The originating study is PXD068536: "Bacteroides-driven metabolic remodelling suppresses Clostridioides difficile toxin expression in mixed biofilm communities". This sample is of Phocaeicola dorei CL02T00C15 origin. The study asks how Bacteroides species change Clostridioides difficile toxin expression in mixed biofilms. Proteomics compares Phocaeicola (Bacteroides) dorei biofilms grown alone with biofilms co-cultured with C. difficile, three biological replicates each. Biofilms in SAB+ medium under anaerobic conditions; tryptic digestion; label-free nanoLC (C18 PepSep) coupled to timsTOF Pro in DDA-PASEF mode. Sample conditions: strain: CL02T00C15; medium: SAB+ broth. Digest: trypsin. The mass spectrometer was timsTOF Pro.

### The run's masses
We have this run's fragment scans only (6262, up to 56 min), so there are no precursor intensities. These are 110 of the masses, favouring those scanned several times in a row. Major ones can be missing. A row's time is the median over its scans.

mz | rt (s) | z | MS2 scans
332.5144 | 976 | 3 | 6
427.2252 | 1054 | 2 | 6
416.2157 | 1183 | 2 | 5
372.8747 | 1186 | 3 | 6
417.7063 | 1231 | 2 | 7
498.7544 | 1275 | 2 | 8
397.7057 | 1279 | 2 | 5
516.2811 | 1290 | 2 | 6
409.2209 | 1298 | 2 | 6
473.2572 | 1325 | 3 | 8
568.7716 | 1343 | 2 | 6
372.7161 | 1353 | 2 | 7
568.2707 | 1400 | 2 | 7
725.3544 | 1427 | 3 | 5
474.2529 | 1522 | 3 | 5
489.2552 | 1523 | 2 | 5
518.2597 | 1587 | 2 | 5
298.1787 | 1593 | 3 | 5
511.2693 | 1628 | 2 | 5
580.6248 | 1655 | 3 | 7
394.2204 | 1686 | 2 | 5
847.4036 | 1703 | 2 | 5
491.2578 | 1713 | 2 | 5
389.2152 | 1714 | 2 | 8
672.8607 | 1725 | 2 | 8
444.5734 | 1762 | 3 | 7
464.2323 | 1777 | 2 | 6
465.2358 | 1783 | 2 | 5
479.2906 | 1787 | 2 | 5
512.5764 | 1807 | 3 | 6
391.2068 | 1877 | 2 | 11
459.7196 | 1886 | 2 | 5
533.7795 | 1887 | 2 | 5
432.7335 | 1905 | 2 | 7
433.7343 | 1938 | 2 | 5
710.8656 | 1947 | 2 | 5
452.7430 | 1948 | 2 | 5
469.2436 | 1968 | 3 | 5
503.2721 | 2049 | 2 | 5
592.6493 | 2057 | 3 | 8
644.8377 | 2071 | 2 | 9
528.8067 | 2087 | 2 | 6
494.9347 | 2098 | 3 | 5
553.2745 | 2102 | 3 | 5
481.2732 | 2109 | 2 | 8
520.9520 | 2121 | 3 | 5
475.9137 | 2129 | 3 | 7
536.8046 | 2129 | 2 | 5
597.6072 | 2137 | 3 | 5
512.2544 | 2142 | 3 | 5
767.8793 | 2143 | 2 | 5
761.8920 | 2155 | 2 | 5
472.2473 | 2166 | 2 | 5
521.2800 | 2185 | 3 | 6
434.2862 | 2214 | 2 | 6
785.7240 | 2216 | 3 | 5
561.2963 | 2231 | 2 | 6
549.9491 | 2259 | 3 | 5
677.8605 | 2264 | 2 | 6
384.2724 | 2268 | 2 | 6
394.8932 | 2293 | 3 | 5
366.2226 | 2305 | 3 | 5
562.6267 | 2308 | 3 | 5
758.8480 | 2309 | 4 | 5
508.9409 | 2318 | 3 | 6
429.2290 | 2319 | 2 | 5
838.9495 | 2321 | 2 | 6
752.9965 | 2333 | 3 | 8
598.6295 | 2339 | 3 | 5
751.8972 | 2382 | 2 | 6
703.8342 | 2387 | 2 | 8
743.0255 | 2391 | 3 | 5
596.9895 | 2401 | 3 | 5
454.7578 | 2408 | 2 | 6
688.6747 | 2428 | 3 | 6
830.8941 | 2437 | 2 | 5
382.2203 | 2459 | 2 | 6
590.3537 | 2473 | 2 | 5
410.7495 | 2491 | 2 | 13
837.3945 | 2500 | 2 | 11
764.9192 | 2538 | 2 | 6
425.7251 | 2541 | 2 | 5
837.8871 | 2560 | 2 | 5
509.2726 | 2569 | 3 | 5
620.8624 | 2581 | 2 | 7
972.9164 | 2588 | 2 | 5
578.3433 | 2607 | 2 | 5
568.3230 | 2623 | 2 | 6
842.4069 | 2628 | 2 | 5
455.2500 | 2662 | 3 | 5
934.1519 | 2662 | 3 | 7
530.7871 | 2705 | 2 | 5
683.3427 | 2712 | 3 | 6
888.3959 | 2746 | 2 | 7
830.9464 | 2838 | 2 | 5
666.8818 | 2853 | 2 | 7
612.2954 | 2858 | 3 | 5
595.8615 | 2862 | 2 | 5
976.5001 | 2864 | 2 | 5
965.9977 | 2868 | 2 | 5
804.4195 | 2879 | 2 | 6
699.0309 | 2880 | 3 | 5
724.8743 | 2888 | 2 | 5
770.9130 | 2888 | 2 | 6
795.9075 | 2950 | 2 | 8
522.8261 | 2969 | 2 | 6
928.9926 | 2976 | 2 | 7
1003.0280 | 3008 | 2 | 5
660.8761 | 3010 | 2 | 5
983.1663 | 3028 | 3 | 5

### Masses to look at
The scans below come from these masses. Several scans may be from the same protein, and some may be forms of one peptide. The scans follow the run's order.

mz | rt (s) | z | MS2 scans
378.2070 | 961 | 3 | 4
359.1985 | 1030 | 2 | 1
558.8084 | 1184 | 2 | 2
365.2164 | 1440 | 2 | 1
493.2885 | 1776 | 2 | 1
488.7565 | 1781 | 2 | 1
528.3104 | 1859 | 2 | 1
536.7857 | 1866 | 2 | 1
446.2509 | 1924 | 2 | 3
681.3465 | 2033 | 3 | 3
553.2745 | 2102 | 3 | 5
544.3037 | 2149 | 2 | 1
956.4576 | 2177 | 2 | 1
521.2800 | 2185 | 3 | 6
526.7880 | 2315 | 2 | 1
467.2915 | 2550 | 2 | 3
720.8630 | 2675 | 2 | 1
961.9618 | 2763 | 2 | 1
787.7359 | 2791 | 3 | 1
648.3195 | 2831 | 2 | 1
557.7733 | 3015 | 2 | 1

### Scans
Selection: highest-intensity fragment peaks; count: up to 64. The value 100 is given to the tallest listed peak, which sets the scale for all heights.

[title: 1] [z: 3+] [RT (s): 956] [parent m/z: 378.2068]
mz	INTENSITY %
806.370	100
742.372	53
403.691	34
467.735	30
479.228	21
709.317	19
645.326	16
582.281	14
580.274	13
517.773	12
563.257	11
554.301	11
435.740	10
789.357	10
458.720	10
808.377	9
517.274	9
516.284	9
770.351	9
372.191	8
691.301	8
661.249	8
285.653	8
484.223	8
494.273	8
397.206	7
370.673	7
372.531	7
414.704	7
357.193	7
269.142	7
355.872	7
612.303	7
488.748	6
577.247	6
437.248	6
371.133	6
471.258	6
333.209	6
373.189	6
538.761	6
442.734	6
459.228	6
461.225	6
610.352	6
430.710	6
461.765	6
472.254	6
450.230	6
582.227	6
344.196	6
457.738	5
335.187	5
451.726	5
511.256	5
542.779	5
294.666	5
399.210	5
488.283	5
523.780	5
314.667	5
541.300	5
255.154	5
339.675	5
Proposed sequence: VVKPETAM(ox)NK (confidence 99%)
Peak assignments:
  806.37 y7
  742.37 y7-CH4SO
  403.69 y7(2+)
  467.74 y8(2+)
  479.23 y4
  709.32 y6
  580.27 y5
  517.77 y9(2+)+i
  563.26 y5-NH3
  435.74 y8-CH4SO(2+)
  517.27 y9(2+)
  691.30 y6-H2O
  372.53 p-NH3(3+)
  459.23 y8-NH3(2+)

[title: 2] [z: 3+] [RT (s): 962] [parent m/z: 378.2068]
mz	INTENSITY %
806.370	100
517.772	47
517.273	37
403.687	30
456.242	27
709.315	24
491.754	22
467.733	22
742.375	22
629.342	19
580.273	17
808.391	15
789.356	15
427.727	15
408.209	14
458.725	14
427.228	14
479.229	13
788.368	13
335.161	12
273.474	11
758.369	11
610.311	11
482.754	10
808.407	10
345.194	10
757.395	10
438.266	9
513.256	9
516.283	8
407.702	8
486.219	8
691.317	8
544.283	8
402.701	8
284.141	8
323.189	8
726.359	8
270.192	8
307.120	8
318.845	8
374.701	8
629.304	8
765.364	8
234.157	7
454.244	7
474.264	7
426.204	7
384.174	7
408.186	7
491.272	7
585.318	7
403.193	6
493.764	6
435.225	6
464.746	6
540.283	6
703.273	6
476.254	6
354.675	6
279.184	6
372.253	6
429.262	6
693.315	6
The same precursor as scan 1 and at about the same time. The peaks in common include that scan's y4, y5, y6, y7, y7(2+), y8(2+) and y9(2+).
Proposed sequence: VVKPETAM(ox)NK (confidence 99%)
Peak assignments:
  806.37 y7
  517.77 y9(2+)+i
  517.27 y9(2+)
  403.69 y7(2+)
  456.24 internal-KPET
  709.32 y6
  467.73 y8(2+)
  742.38 y7-CH4SO
  580.27 y5
  427.73 b8-H2O(2+)
  458.73 y8-H2O(2+)
  479.23 y4
  788.37 y7-H2O
  691.32 y6-H2O
  408.19 y3

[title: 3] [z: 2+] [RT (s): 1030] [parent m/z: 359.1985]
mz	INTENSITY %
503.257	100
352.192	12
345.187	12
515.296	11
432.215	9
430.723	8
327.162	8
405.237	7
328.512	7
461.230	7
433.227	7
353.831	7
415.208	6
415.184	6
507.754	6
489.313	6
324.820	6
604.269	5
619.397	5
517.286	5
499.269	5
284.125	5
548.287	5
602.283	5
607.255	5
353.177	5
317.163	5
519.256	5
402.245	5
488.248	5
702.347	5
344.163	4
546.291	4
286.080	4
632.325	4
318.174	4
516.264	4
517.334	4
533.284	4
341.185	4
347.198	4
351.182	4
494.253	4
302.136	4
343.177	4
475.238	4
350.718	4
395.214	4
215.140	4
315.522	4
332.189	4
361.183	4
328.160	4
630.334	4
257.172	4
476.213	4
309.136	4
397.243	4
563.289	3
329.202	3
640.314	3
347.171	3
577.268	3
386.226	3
Proposed sequence: TIAAEGR (confidence 80%); something else (confidence 20%)
Peak assignments:
  503.26 y5
  432.22 y4
  343.18 y3-H2O
  215.14 b2
  361.18 y3

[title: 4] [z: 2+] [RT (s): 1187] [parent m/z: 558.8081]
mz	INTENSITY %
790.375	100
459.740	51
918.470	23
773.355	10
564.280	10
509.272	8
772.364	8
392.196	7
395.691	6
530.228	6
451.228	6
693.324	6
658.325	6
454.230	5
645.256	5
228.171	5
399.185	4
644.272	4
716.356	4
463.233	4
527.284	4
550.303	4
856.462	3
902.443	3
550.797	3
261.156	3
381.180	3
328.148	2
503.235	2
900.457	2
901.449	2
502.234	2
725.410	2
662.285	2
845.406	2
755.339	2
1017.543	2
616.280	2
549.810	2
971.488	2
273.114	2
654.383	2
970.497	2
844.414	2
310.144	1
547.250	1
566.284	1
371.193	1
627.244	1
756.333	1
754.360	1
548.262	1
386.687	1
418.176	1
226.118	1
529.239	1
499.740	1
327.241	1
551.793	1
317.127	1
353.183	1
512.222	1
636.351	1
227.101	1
Compared with scan 1, the neutral mass is about 16.00 Da lighter. Moved by the same mass, divided by the ion's charge: that scan's y4 to 463.23, y5 to 564.28, y6 to 693.32, y7 to 790.38, y7(2+) to 395.69.
Proposed sequence: VVKPETAMNK (confidence 99%)
Peak assignments:
  790.38 y7
  459.74 y8(2+)
  918.47 y8
  773.36 y7-NH3
  564.28 y5
  509.27 y9(2+)
  772.36 y7-H2O
  392.20 y3
  395.69 y7(2+)
  530.23 internal-PETAM
  451.23 y8-NH3(2+)
  693.32 y6
  228.17 internal-VK
  399.19 internal-PETA
  644.27 internal-PETAMN
  463.23 y4
  856.46 b8
  261.16 y2
  328.15 internal-PET
  900.46 y8-H2O
  901.45 y8-NH3
  1017.54 y9
  654.38 b6
  970.50 b9
  547.25 y5-NH3
  386.69 y7-H2O(2+)
  418.18 internal-TAMN
  327.24 b3
  317.13 internal-AMN
  227.10 internal-PE

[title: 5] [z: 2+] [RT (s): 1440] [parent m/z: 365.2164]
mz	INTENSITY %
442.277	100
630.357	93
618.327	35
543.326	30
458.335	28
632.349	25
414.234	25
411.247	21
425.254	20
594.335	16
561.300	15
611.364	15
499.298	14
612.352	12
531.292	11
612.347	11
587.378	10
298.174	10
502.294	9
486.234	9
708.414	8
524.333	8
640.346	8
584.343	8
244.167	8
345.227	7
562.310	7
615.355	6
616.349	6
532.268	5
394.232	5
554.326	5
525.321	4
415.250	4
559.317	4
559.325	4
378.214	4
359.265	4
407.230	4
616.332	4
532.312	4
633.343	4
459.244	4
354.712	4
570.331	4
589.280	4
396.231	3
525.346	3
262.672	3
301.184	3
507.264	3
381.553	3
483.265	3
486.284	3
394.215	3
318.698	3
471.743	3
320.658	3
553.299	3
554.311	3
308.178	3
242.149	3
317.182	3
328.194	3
Proposed sequence: VSTPGLR (confidence 95%)
Peak assignments:
  442.28 y4
  630.36 y6
  543.33 y5
  425.25 y4-NH3
  612.35 y6-H2O
  345.23 y3
  525.32 y5-H2O
  328.19 y3-NH3

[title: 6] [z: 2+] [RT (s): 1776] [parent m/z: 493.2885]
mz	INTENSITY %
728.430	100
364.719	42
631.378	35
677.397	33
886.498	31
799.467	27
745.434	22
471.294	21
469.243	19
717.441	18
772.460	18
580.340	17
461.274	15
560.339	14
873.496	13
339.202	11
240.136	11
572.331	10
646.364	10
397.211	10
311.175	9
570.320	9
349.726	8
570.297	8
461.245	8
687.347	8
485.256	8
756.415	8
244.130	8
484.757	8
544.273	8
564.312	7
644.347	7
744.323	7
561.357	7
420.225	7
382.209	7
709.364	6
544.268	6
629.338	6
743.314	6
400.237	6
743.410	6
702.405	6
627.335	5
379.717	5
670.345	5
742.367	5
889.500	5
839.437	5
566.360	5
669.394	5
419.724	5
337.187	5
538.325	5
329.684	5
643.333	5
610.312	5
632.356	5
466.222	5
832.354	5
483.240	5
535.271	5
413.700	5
Proposed sequence: VSAPAVNSLK (confidence 99%)
Peak assignments:
  728.43 y7
  364.72 y7(2+)
  631.38 y6
  886.50 y9
  799.47 y8
  469.24 internal-PAVNS
  461.27 y4
  560.34 y5
  339.20 internal-APAV
  240.14 b3-H2O
  382.21 internal-PAVN
  400.24 y8(2+)
  337.19 b4-H2O

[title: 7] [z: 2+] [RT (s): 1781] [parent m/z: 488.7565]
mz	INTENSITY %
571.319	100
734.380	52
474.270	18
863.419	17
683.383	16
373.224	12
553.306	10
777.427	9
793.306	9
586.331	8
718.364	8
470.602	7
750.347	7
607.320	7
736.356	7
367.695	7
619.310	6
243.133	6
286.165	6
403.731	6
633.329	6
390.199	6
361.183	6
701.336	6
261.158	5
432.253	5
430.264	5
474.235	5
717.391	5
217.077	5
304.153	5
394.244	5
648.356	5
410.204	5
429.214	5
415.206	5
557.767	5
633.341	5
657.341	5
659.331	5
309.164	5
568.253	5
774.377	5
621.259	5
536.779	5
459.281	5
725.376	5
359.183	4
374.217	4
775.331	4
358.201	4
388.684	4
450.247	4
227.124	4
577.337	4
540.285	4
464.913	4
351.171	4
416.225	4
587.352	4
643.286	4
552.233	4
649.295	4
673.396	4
Proposed sequence: LEYPTPTR (confidence 99%)
Peak assignments:
  571.32 y5
  734.38 y6
  474.27 y4
  863.42 y7
  373.22 y3
  553.31 y5-H2O
  367.70 y6(2+)
  243.13 b2
  286.17 y5(2+)
  359.18 y6-NH3(2+)

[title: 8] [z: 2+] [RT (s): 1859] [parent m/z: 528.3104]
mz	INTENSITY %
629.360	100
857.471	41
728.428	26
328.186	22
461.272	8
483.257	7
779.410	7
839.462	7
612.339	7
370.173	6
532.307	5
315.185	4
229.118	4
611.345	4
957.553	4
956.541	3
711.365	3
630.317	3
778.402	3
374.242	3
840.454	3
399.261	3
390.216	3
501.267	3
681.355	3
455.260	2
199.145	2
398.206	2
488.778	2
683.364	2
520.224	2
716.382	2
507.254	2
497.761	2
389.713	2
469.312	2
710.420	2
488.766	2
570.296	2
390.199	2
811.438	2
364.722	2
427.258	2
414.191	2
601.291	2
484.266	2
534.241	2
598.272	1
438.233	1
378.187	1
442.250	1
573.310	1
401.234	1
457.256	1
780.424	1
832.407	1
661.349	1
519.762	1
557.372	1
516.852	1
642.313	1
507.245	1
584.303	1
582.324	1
Proposed sequence: VVEVPASNLK (confidence 99%)
Peak assignments:
  629.36 y6
  857.47 y8
  728.43 y7
  328.19 b3
  461.27 y4
  483.26 internal-PASNL
  839.46 y8-H2O
  612.34 y6-NH3
  370.17 internal-PASN
  532.31 y5
  315.19 y6(2+)
  229.12 internal-VE
  611.35 y6-H2O
  957.55 y9+i
  956.54 y9
  778.40 b8-H2O
  374.24 y3
  840.45 y8-NH3
  399.26 a4
  199.15 b2
  710.42 y7-H2O
  364.72 y7(2+)
  427.26 b4

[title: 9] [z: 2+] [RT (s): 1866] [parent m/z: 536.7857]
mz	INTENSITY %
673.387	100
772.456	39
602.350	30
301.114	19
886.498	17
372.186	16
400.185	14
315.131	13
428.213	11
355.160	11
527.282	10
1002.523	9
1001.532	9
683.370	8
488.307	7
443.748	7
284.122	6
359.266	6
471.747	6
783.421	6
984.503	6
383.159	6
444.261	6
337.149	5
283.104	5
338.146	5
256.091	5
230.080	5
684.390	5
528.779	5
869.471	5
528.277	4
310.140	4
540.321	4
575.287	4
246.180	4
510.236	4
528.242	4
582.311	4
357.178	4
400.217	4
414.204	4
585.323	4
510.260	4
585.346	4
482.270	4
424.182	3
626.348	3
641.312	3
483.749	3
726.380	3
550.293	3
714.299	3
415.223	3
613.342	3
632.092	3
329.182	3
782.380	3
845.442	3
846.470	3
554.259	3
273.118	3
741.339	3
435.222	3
Proposed sequence: none found

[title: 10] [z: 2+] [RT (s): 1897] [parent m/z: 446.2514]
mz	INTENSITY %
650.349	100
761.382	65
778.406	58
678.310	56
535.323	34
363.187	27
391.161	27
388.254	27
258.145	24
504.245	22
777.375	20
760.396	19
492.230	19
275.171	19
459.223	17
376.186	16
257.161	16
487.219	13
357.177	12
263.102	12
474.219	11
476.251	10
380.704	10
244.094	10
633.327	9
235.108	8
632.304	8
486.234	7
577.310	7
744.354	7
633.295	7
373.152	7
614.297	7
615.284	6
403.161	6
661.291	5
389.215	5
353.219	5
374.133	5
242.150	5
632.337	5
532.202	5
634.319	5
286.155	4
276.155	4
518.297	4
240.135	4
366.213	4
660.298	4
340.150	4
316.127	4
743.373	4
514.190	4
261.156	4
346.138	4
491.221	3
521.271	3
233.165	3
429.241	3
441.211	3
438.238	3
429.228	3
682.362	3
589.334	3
Proposed sequence: LQDFIQK (confidence 99%)
Peak assignments:
  650.35 y5
  761.38 y6-NH3
  778.41 y6
  535.32 y4
  391.16 internal-QDF
  388.25 y3
  258.15 y2-NH3
  504.25 b4
  760.40 y6-H2O
  275.17 y2
  376.19 internal-DFI
  257.16 y2-H2O
  487.22 b4-NH3
  357.18 b3
  263.10 internal-DF
  476.25 a4
  380.70 y6-H2O(2+)
  244.09 internal-QD
  633.33 y5-NH3
  235.11 internal-DF-CO
  486.23 b4-H2O
  389.22 internal-FIQ
  242.15 b2
  632.34 y5-H2O
  518.30 y4-NH3
  340.15 b3-NH3
Looks chimeric with: LVWESEK, charge 2, m/z 445.73; its peaks: y2 276.16, y3 363.19, y4 492.23, y5 678.31, b6 744.35, y6 777.38

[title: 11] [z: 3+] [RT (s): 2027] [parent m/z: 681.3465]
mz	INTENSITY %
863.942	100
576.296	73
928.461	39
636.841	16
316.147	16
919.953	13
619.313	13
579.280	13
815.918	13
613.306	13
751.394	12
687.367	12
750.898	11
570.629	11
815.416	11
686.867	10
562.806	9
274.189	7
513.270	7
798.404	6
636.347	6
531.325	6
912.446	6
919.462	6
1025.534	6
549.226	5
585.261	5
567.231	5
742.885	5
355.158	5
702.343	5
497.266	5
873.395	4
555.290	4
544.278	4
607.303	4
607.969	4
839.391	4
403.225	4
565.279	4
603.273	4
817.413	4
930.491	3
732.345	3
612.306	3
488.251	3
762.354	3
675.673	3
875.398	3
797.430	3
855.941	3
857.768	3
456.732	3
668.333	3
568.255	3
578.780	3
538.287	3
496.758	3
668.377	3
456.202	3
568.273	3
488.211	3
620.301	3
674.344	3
Proposed sequence: SVEPEQTFVIDEHKEVR (confidence 99%)
Peak assignments:
  863.94 y14(2+)
  576.30 y14(3+)
  928.46 y15(2+)
  316.15 b3
  919.95 y15-NH3(2+)
  619.31 y15(3+)
  815.92 y13(2+)+i
  751.39 y12(2+)+i
  687.37 y11(2+)+i
  750.90 y12(2+)
  815.42 y13(2+)
  686.87 y11(2+)
  562.81 y9(2+)
  274.19 y2
  513.27 y8(2+)
  636.35 y10(2+)
  531.33 y4
  912.45 y7
  919.46 y15-H2O(2+)
  1025.53 y8
  355.16 internal-PEQ
  702.34 internal-PEQTFV
  403.23 y3
  675.67 p-NH3(3+)
  797.43 y6
  456.73 y7(2+)
  668.38 y5

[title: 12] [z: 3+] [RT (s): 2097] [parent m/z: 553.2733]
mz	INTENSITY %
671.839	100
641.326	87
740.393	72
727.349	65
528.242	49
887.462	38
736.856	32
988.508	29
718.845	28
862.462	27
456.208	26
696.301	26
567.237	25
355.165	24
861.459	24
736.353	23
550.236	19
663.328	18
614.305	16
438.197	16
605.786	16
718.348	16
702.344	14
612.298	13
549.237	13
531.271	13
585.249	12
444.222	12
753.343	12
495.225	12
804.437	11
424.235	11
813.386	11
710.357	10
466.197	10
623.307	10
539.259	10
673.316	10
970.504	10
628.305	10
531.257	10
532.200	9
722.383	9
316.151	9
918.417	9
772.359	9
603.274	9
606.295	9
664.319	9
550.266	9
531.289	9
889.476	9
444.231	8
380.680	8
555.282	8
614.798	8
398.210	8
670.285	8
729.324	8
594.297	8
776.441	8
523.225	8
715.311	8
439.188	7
Against scan 11, this peptide measures about 384.22 Da lighter. Shared peaks include that scan's b3. Moved by the same mass, divided by the ion's charge: scan 11's y8 to 641.33 (y5 here), y10(2+) to 444.23 (y7(2+) here), y13(2+) to 623.31 (y10(2+) here), y14(2+) to 671.84 (y11(2+) here), y15(2+) to 736.35 (y12(2+) here).
Proposed sequence: SVEPEQTFVIDEHK (confidence 99%)
Peak assignments:
  671.84 y11(2+)
  641.33 y5
  740.39 y6
  727.35 y12-H2O(2+)
  528.24 y4
  887.46 y7
  736.86 y12(2+)+i
  988.51 y8
  456.21 internal-PEQT
  736.35 y12(2+)
  663.33 y11-NH3(2+)
  614.31 y10-H2O(2+)
  702.34 internal-PEQTFV
  753.34 b7-H2O
  623.31 y10(2+)
  970.50 y8-H2O
  722.38 y6-H2O
  316.15 b3
  918.42 b8
  603.27 internal-PEQTF
  550.27 y9-NH3(2+)
  444.23 y7(2+)
  614.80 y10-NH3(2+)

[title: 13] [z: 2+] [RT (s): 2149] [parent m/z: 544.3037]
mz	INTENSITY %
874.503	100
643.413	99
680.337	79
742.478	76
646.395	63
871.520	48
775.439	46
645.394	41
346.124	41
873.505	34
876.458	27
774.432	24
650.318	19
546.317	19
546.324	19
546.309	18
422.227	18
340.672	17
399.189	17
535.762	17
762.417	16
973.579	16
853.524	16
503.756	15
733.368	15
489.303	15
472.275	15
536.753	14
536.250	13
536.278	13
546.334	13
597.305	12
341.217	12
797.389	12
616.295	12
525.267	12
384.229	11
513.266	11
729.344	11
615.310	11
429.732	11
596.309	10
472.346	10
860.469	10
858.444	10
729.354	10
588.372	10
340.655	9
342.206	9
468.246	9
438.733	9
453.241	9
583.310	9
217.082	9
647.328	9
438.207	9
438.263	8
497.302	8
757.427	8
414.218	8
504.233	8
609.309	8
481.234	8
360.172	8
Proposed sequence: TDEVGNVLIK (confidence 90%)
Peak assignments:
  643.41 y6
  742.48 y7
  871.52 y8
  346.12 b3
  853.52 y8-H2O
  472.35 y4
  217.08 b2
Looks chimeric with: IVVEGVQTLK, charge 2, m/z 543.33; its peaks: y4 489.30, y5 588.37, y6 645.39, y7 774.43, y8 873.51

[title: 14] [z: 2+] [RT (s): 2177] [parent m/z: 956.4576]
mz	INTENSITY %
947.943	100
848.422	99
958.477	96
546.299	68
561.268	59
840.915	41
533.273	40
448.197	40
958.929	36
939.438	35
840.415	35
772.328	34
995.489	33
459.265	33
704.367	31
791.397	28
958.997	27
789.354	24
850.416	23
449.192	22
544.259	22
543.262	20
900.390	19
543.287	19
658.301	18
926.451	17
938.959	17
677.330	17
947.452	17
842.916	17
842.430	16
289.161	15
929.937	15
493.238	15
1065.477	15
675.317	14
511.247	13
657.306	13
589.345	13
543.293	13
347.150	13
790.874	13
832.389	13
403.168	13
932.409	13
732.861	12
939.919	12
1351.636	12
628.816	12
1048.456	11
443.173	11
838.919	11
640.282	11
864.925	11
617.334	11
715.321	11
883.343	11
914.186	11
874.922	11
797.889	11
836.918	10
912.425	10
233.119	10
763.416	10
Proposed sequence: TMNTLNNQFGSSASGLNR (confidence 99%)
Peak assignments:
  947.94 p-NH3(2+)
  848.42 y9
  546.30 y5
  561.27 b5
  840.92 y16(2+)+i
  533.27 a5
  840.42 y16(2+)
  772.33 b7-NH3
  995.49 y10
  459.27 y4
  704.37 y7
  791.40 y8
  789.35 b7
  543.26 b5-H2O
  900.39 b8-NH3
  947.45 p-H2O(2+)
  289.16 y2
  675.32 b6
  657.31 b6-H2O
  732.86 y14(2+)
  1351.64 y13
  617.33 y6

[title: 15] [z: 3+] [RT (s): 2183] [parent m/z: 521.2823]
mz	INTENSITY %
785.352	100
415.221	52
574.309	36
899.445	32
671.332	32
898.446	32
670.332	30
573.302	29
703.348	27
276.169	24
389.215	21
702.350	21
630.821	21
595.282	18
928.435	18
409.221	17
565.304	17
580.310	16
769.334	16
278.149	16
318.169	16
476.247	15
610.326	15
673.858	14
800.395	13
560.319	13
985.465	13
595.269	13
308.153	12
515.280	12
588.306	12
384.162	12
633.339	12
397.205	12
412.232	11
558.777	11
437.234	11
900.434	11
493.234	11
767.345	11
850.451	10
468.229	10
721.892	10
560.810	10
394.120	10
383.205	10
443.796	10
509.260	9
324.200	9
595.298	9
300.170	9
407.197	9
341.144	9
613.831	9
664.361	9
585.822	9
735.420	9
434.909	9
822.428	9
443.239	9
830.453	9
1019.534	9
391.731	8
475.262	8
Proposed sequence: VAFKPYKSPEPEGL (confidence 60%); something else (confidence 40%)
Peak assignments:
  415.22 y4
  574.31 b10(2+)
  565.30 b10-H2O(2+)
  318.17 y3
  515.28 p-H2O(3+)
  397.21 y4-H2O
  558.78 y10(2+)
  300.17 b3-H2O
  613.83 b11-H2O(2+)

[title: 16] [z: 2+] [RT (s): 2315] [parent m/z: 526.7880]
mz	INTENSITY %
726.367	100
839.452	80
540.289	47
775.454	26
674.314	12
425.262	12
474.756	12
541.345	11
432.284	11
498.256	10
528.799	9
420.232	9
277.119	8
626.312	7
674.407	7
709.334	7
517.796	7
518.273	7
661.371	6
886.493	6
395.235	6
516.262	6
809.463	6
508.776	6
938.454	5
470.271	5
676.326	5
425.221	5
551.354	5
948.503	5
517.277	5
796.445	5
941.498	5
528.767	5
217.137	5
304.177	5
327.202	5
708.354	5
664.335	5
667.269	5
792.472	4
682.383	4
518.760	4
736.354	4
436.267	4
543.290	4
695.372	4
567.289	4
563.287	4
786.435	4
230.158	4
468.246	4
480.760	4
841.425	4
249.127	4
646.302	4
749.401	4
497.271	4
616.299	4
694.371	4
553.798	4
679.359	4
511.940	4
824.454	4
Proposed sequence: NVIWDLHR (confidence 99%)
Peak assignments:
  726.37 y5
  839.45 y6
  540.29 y4
  425.26 y3
  420.23 y6(2+)
  709.33 y5-NH3
  518.27 p-NH3(2+)
  327.20 b3
  708.35 y5-H2O

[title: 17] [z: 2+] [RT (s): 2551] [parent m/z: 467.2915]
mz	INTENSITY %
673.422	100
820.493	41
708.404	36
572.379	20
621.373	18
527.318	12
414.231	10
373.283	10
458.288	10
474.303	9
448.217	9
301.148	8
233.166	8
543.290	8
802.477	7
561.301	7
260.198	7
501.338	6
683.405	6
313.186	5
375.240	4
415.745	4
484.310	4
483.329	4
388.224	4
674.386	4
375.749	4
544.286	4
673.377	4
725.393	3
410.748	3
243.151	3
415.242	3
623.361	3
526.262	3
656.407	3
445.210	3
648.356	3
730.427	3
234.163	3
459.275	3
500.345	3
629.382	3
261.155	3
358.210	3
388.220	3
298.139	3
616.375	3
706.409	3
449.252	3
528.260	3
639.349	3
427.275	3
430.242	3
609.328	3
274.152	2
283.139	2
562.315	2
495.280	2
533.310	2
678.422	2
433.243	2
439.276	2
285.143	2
Proposed sequence: LFTAQILK (confidence 99%)
Peak assignments:
  673.42 y6
  820.49 y7
  572.38 y5
  414.23 internal-TAQI
  373.28 y3
  458.29 p-H2O(2+)
  448.22 internal-FTAQ
  301.15 internal-TAQ
  233.17 a2
  543.29 b5-H2O
  802.48 y7-H2O
  561.30 b5
  260.20 y2
  501.34 y4
  313.19 internal-AQI
  484.31 y4-NH3
  483.33 y4-H2O
  674.39 b6
  410.75 y7(2+)
  243.15 b2-H2O
  283.14 internal-TAQ-H2O
  533.31 a5
  433.24 b4

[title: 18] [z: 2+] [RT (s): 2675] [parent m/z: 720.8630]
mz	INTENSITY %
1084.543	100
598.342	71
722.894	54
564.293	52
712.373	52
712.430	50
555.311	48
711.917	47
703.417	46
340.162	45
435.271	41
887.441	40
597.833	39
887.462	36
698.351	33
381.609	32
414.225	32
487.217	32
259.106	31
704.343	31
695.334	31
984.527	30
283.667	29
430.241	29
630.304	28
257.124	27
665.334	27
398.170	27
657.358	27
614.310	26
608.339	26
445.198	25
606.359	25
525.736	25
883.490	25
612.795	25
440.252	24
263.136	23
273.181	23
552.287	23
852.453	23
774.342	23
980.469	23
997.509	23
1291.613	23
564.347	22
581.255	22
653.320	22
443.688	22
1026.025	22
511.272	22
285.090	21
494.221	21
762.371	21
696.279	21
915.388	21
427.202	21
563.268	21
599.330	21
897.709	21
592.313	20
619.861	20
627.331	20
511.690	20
Proposed sequence: GNSVSNGNLYLFR (confidence 35%); something else (confidence 65%)
Peak assignments:
  598.34 y4
  340.16 b4-H2O
  435.27 y3
  259.11 b3
  445.20 b5
  427.20 b5-H2O

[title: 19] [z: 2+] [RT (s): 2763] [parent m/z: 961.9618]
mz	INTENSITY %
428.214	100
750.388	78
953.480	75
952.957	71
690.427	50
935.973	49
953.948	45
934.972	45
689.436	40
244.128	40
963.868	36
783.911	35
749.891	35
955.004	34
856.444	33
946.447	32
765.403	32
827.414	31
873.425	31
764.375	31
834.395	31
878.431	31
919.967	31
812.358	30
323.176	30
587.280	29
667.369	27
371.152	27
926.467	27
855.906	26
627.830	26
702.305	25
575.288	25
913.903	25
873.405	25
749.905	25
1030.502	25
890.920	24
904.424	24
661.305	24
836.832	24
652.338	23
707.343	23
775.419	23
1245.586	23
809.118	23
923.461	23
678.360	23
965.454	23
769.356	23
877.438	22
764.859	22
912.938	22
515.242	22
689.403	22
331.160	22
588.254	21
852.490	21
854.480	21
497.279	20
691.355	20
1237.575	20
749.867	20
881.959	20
Proposed sequence: VSLYNTPAEVFDPDNNK (confidence 90%)
Peak assignments:
  952.96 p-H2O(2+)
  244.13 y2-NH3
  812.36 y14(2+)
  587.28 y5
  702.31 y6
  1245.59 y11

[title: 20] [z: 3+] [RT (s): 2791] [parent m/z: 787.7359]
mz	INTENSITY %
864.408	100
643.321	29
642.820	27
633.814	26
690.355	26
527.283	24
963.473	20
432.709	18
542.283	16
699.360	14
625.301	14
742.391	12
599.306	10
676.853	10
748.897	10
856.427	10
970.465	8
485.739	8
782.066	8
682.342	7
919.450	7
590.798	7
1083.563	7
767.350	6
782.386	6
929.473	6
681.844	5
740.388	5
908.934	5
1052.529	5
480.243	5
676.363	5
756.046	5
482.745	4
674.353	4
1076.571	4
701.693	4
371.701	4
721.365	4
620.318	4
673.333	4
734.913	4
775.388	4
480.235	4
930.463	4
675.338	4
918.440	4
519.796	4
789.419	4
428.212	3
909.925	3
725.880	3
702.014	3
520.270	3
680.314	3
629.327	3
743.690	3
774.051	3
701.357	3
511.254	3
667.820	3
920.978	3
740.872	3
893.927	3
Proposed sequence: unassigned
Several fragments fit a peptide of similar m/z: HLQTYVNNLNSLVPGTEFEGK, charge 3, m/z 787.40; its peaks: y4 480.24, b5 643.32, b6 742.39, b7 856.43, y8 864.41, y9 963.47, b9 1083.56

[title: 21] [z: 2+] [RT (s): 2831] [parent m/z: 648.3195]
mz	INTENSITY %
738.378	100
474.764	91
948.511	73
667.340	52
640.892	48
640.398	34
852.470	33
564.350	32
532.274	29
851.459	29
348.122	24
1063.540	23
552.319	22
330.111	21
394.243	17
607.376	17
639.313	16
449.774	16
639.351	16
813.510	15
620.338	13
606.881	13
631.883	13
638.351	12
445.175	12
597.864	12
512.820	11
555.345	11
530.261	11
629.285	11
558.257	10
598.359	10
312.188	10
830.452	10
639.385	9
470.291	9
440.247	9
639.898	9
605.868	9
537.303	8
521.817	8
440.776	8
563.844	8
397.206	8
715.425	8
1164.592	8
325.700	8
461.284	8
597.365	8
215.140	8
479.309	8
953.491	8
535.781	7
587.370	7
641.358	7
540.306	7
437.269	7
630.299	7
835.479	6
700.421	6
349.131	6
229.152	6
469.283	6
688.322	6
Proposed sequence: MTDPIADYLTR (confidence 99%)
Peak assignments:
  738.38 y6
  474.76 y8(2+)
  948.51 y8
  667.34 y5
  532.27 y9(2+)
  851.46 y7
  348.12 b3
  1063.54 y9
  552.32 y4
  330.11 b3-H2O
  639.31 p-H2O(2+)
  445.18 b4
  530.26 a5
  558.26 b5
  397.21 internal-DPIA
  1164.59 y10
  215.14 internal-LT

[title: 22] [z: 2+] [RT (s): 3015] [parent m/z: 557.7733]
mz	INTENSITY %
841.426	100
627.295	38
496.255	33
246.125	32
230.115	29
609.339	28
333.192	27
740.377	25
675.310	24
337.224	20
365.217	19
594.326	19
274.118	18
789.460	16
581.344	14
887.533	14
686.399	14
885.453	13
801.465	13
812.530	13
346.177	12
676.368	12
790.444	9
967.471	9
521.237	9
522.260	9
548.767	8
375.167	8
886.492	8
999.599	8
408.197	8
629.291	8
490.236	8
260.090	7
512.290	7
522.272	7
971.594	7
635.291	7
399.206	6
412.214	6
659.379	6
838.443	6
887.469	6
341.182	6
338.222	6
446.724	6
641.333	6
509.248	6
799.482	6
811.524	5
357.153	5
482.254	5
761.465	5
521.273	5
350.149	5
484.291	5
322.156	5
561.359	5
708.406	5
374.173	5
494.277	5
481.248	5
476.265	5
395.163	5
Proposed sequence: SWTIMYWK (confidence 99%)
Peak assignments:
  841.43 y6
  627.30 y4
  496.26 y3
  246.13 a2
  333.19 y2
  740.38 y5
  274.12 b2
  346.18 internal-TIM
  548.77 p-H2O(2+)
  375.17 b3
  408.20 internal-IMY
  412.21 y6-H2O(2+)
  357.15 b3-H2O

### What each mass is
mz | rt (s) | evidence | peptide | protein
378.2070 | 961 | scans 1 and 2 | VVKPETAM(ox)NK | raiA
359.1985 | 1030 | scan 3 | TIAAEGR (uncertain) | DUF4847 domain-containing protein (A0A076J6R5), if the peptide is right
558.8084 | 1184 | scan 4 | VVKPETAMNK | raiA
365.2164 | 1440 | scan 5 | VSTPGLR | rpsH
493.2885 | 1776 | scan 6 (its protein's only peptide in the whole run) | VSAPAVNSLK | DUF2807 domain-containing protein (A0A1Y4PSG1) (rests on one peptide)
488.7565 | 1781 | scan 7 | LEYPTPTR | Glutamate decarboxylase (A0AA37KL58)
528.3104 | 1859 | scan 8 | VVEVPASNLK | rpsH
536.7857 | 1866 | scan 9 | unassigned | -
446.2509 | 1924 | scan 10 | LQDFIQK | raiA
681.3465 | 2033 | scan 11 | SVEPEQTFVIDEHKEVR | Uncharacterized protein (A0A6A1I893)
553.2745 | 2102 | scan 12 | SVEPEQTFVIDEHK | Uncharacterized protein (A0A6A1I893)
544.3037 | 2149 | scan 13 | TDEVGNVLIK | Cytosol non-specific dipeptidase (A0AA37KN15)
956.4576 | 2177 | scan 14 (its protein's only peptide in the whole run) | TMNTLNNQFGSSASGLNR | Uncharacterized protein (A0A858XJP8) (rests on one peptide)
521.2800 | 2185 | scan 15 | VAFKPYKSPEPEGL (uncertain) | Uncharacterized protein (A0A6A1I893), if the peptide is right
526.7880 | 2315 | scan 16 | NVIWDLHR | RagB/SusD family nutrient uptake outer membrane protein (A0AA37KCK7)
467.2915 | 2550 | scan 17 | LFTAQILK | Endonuclease (A0A076IQV4)
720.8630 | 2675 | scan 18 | GNSVSNGNLYLFR (only a guess) | RagB/SusD family nutrient uptake outer membrane protein (A0AA37KCK7), if the peptide is right
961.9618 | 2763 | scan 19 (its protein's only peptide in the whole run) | VSLYNTPAEVFDPDNNK | RagB/SusD family nutrient uptake outer membrane protein (A0A6L3IQR3) (rests on one peptide)
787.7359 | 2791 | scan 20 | unassigned | -
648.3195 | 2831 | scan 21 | MTDPIADYLTR | rpsH
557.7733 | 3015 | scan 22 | SWTIMYWK | Uncharacterized protein (A0A6A1I893)

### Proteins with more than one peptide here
- Scans 1, 2, 4 and 10: 2 peptides of RNA polymerase subunit sigma-54 (raiA, A0A076IZ70). These scans cover residues 16-22 and 43-52 of its 99 residues.
- Scans 5, 8 and 21: 3 peptides of Small ribosomal subunit protein uS8 (rpsH, A0A076J366). These scans cover residues 1-11, 22-31 and 79-85 of its 131 residues.
- Scans 11, 12 and 22: 3 peptides of Uncharacterized protein (F2Y51_23845, A0A6A1I893). These scans cover residues 102-109 and 117-133 of its 147 residues. Scan 15 may belong here too.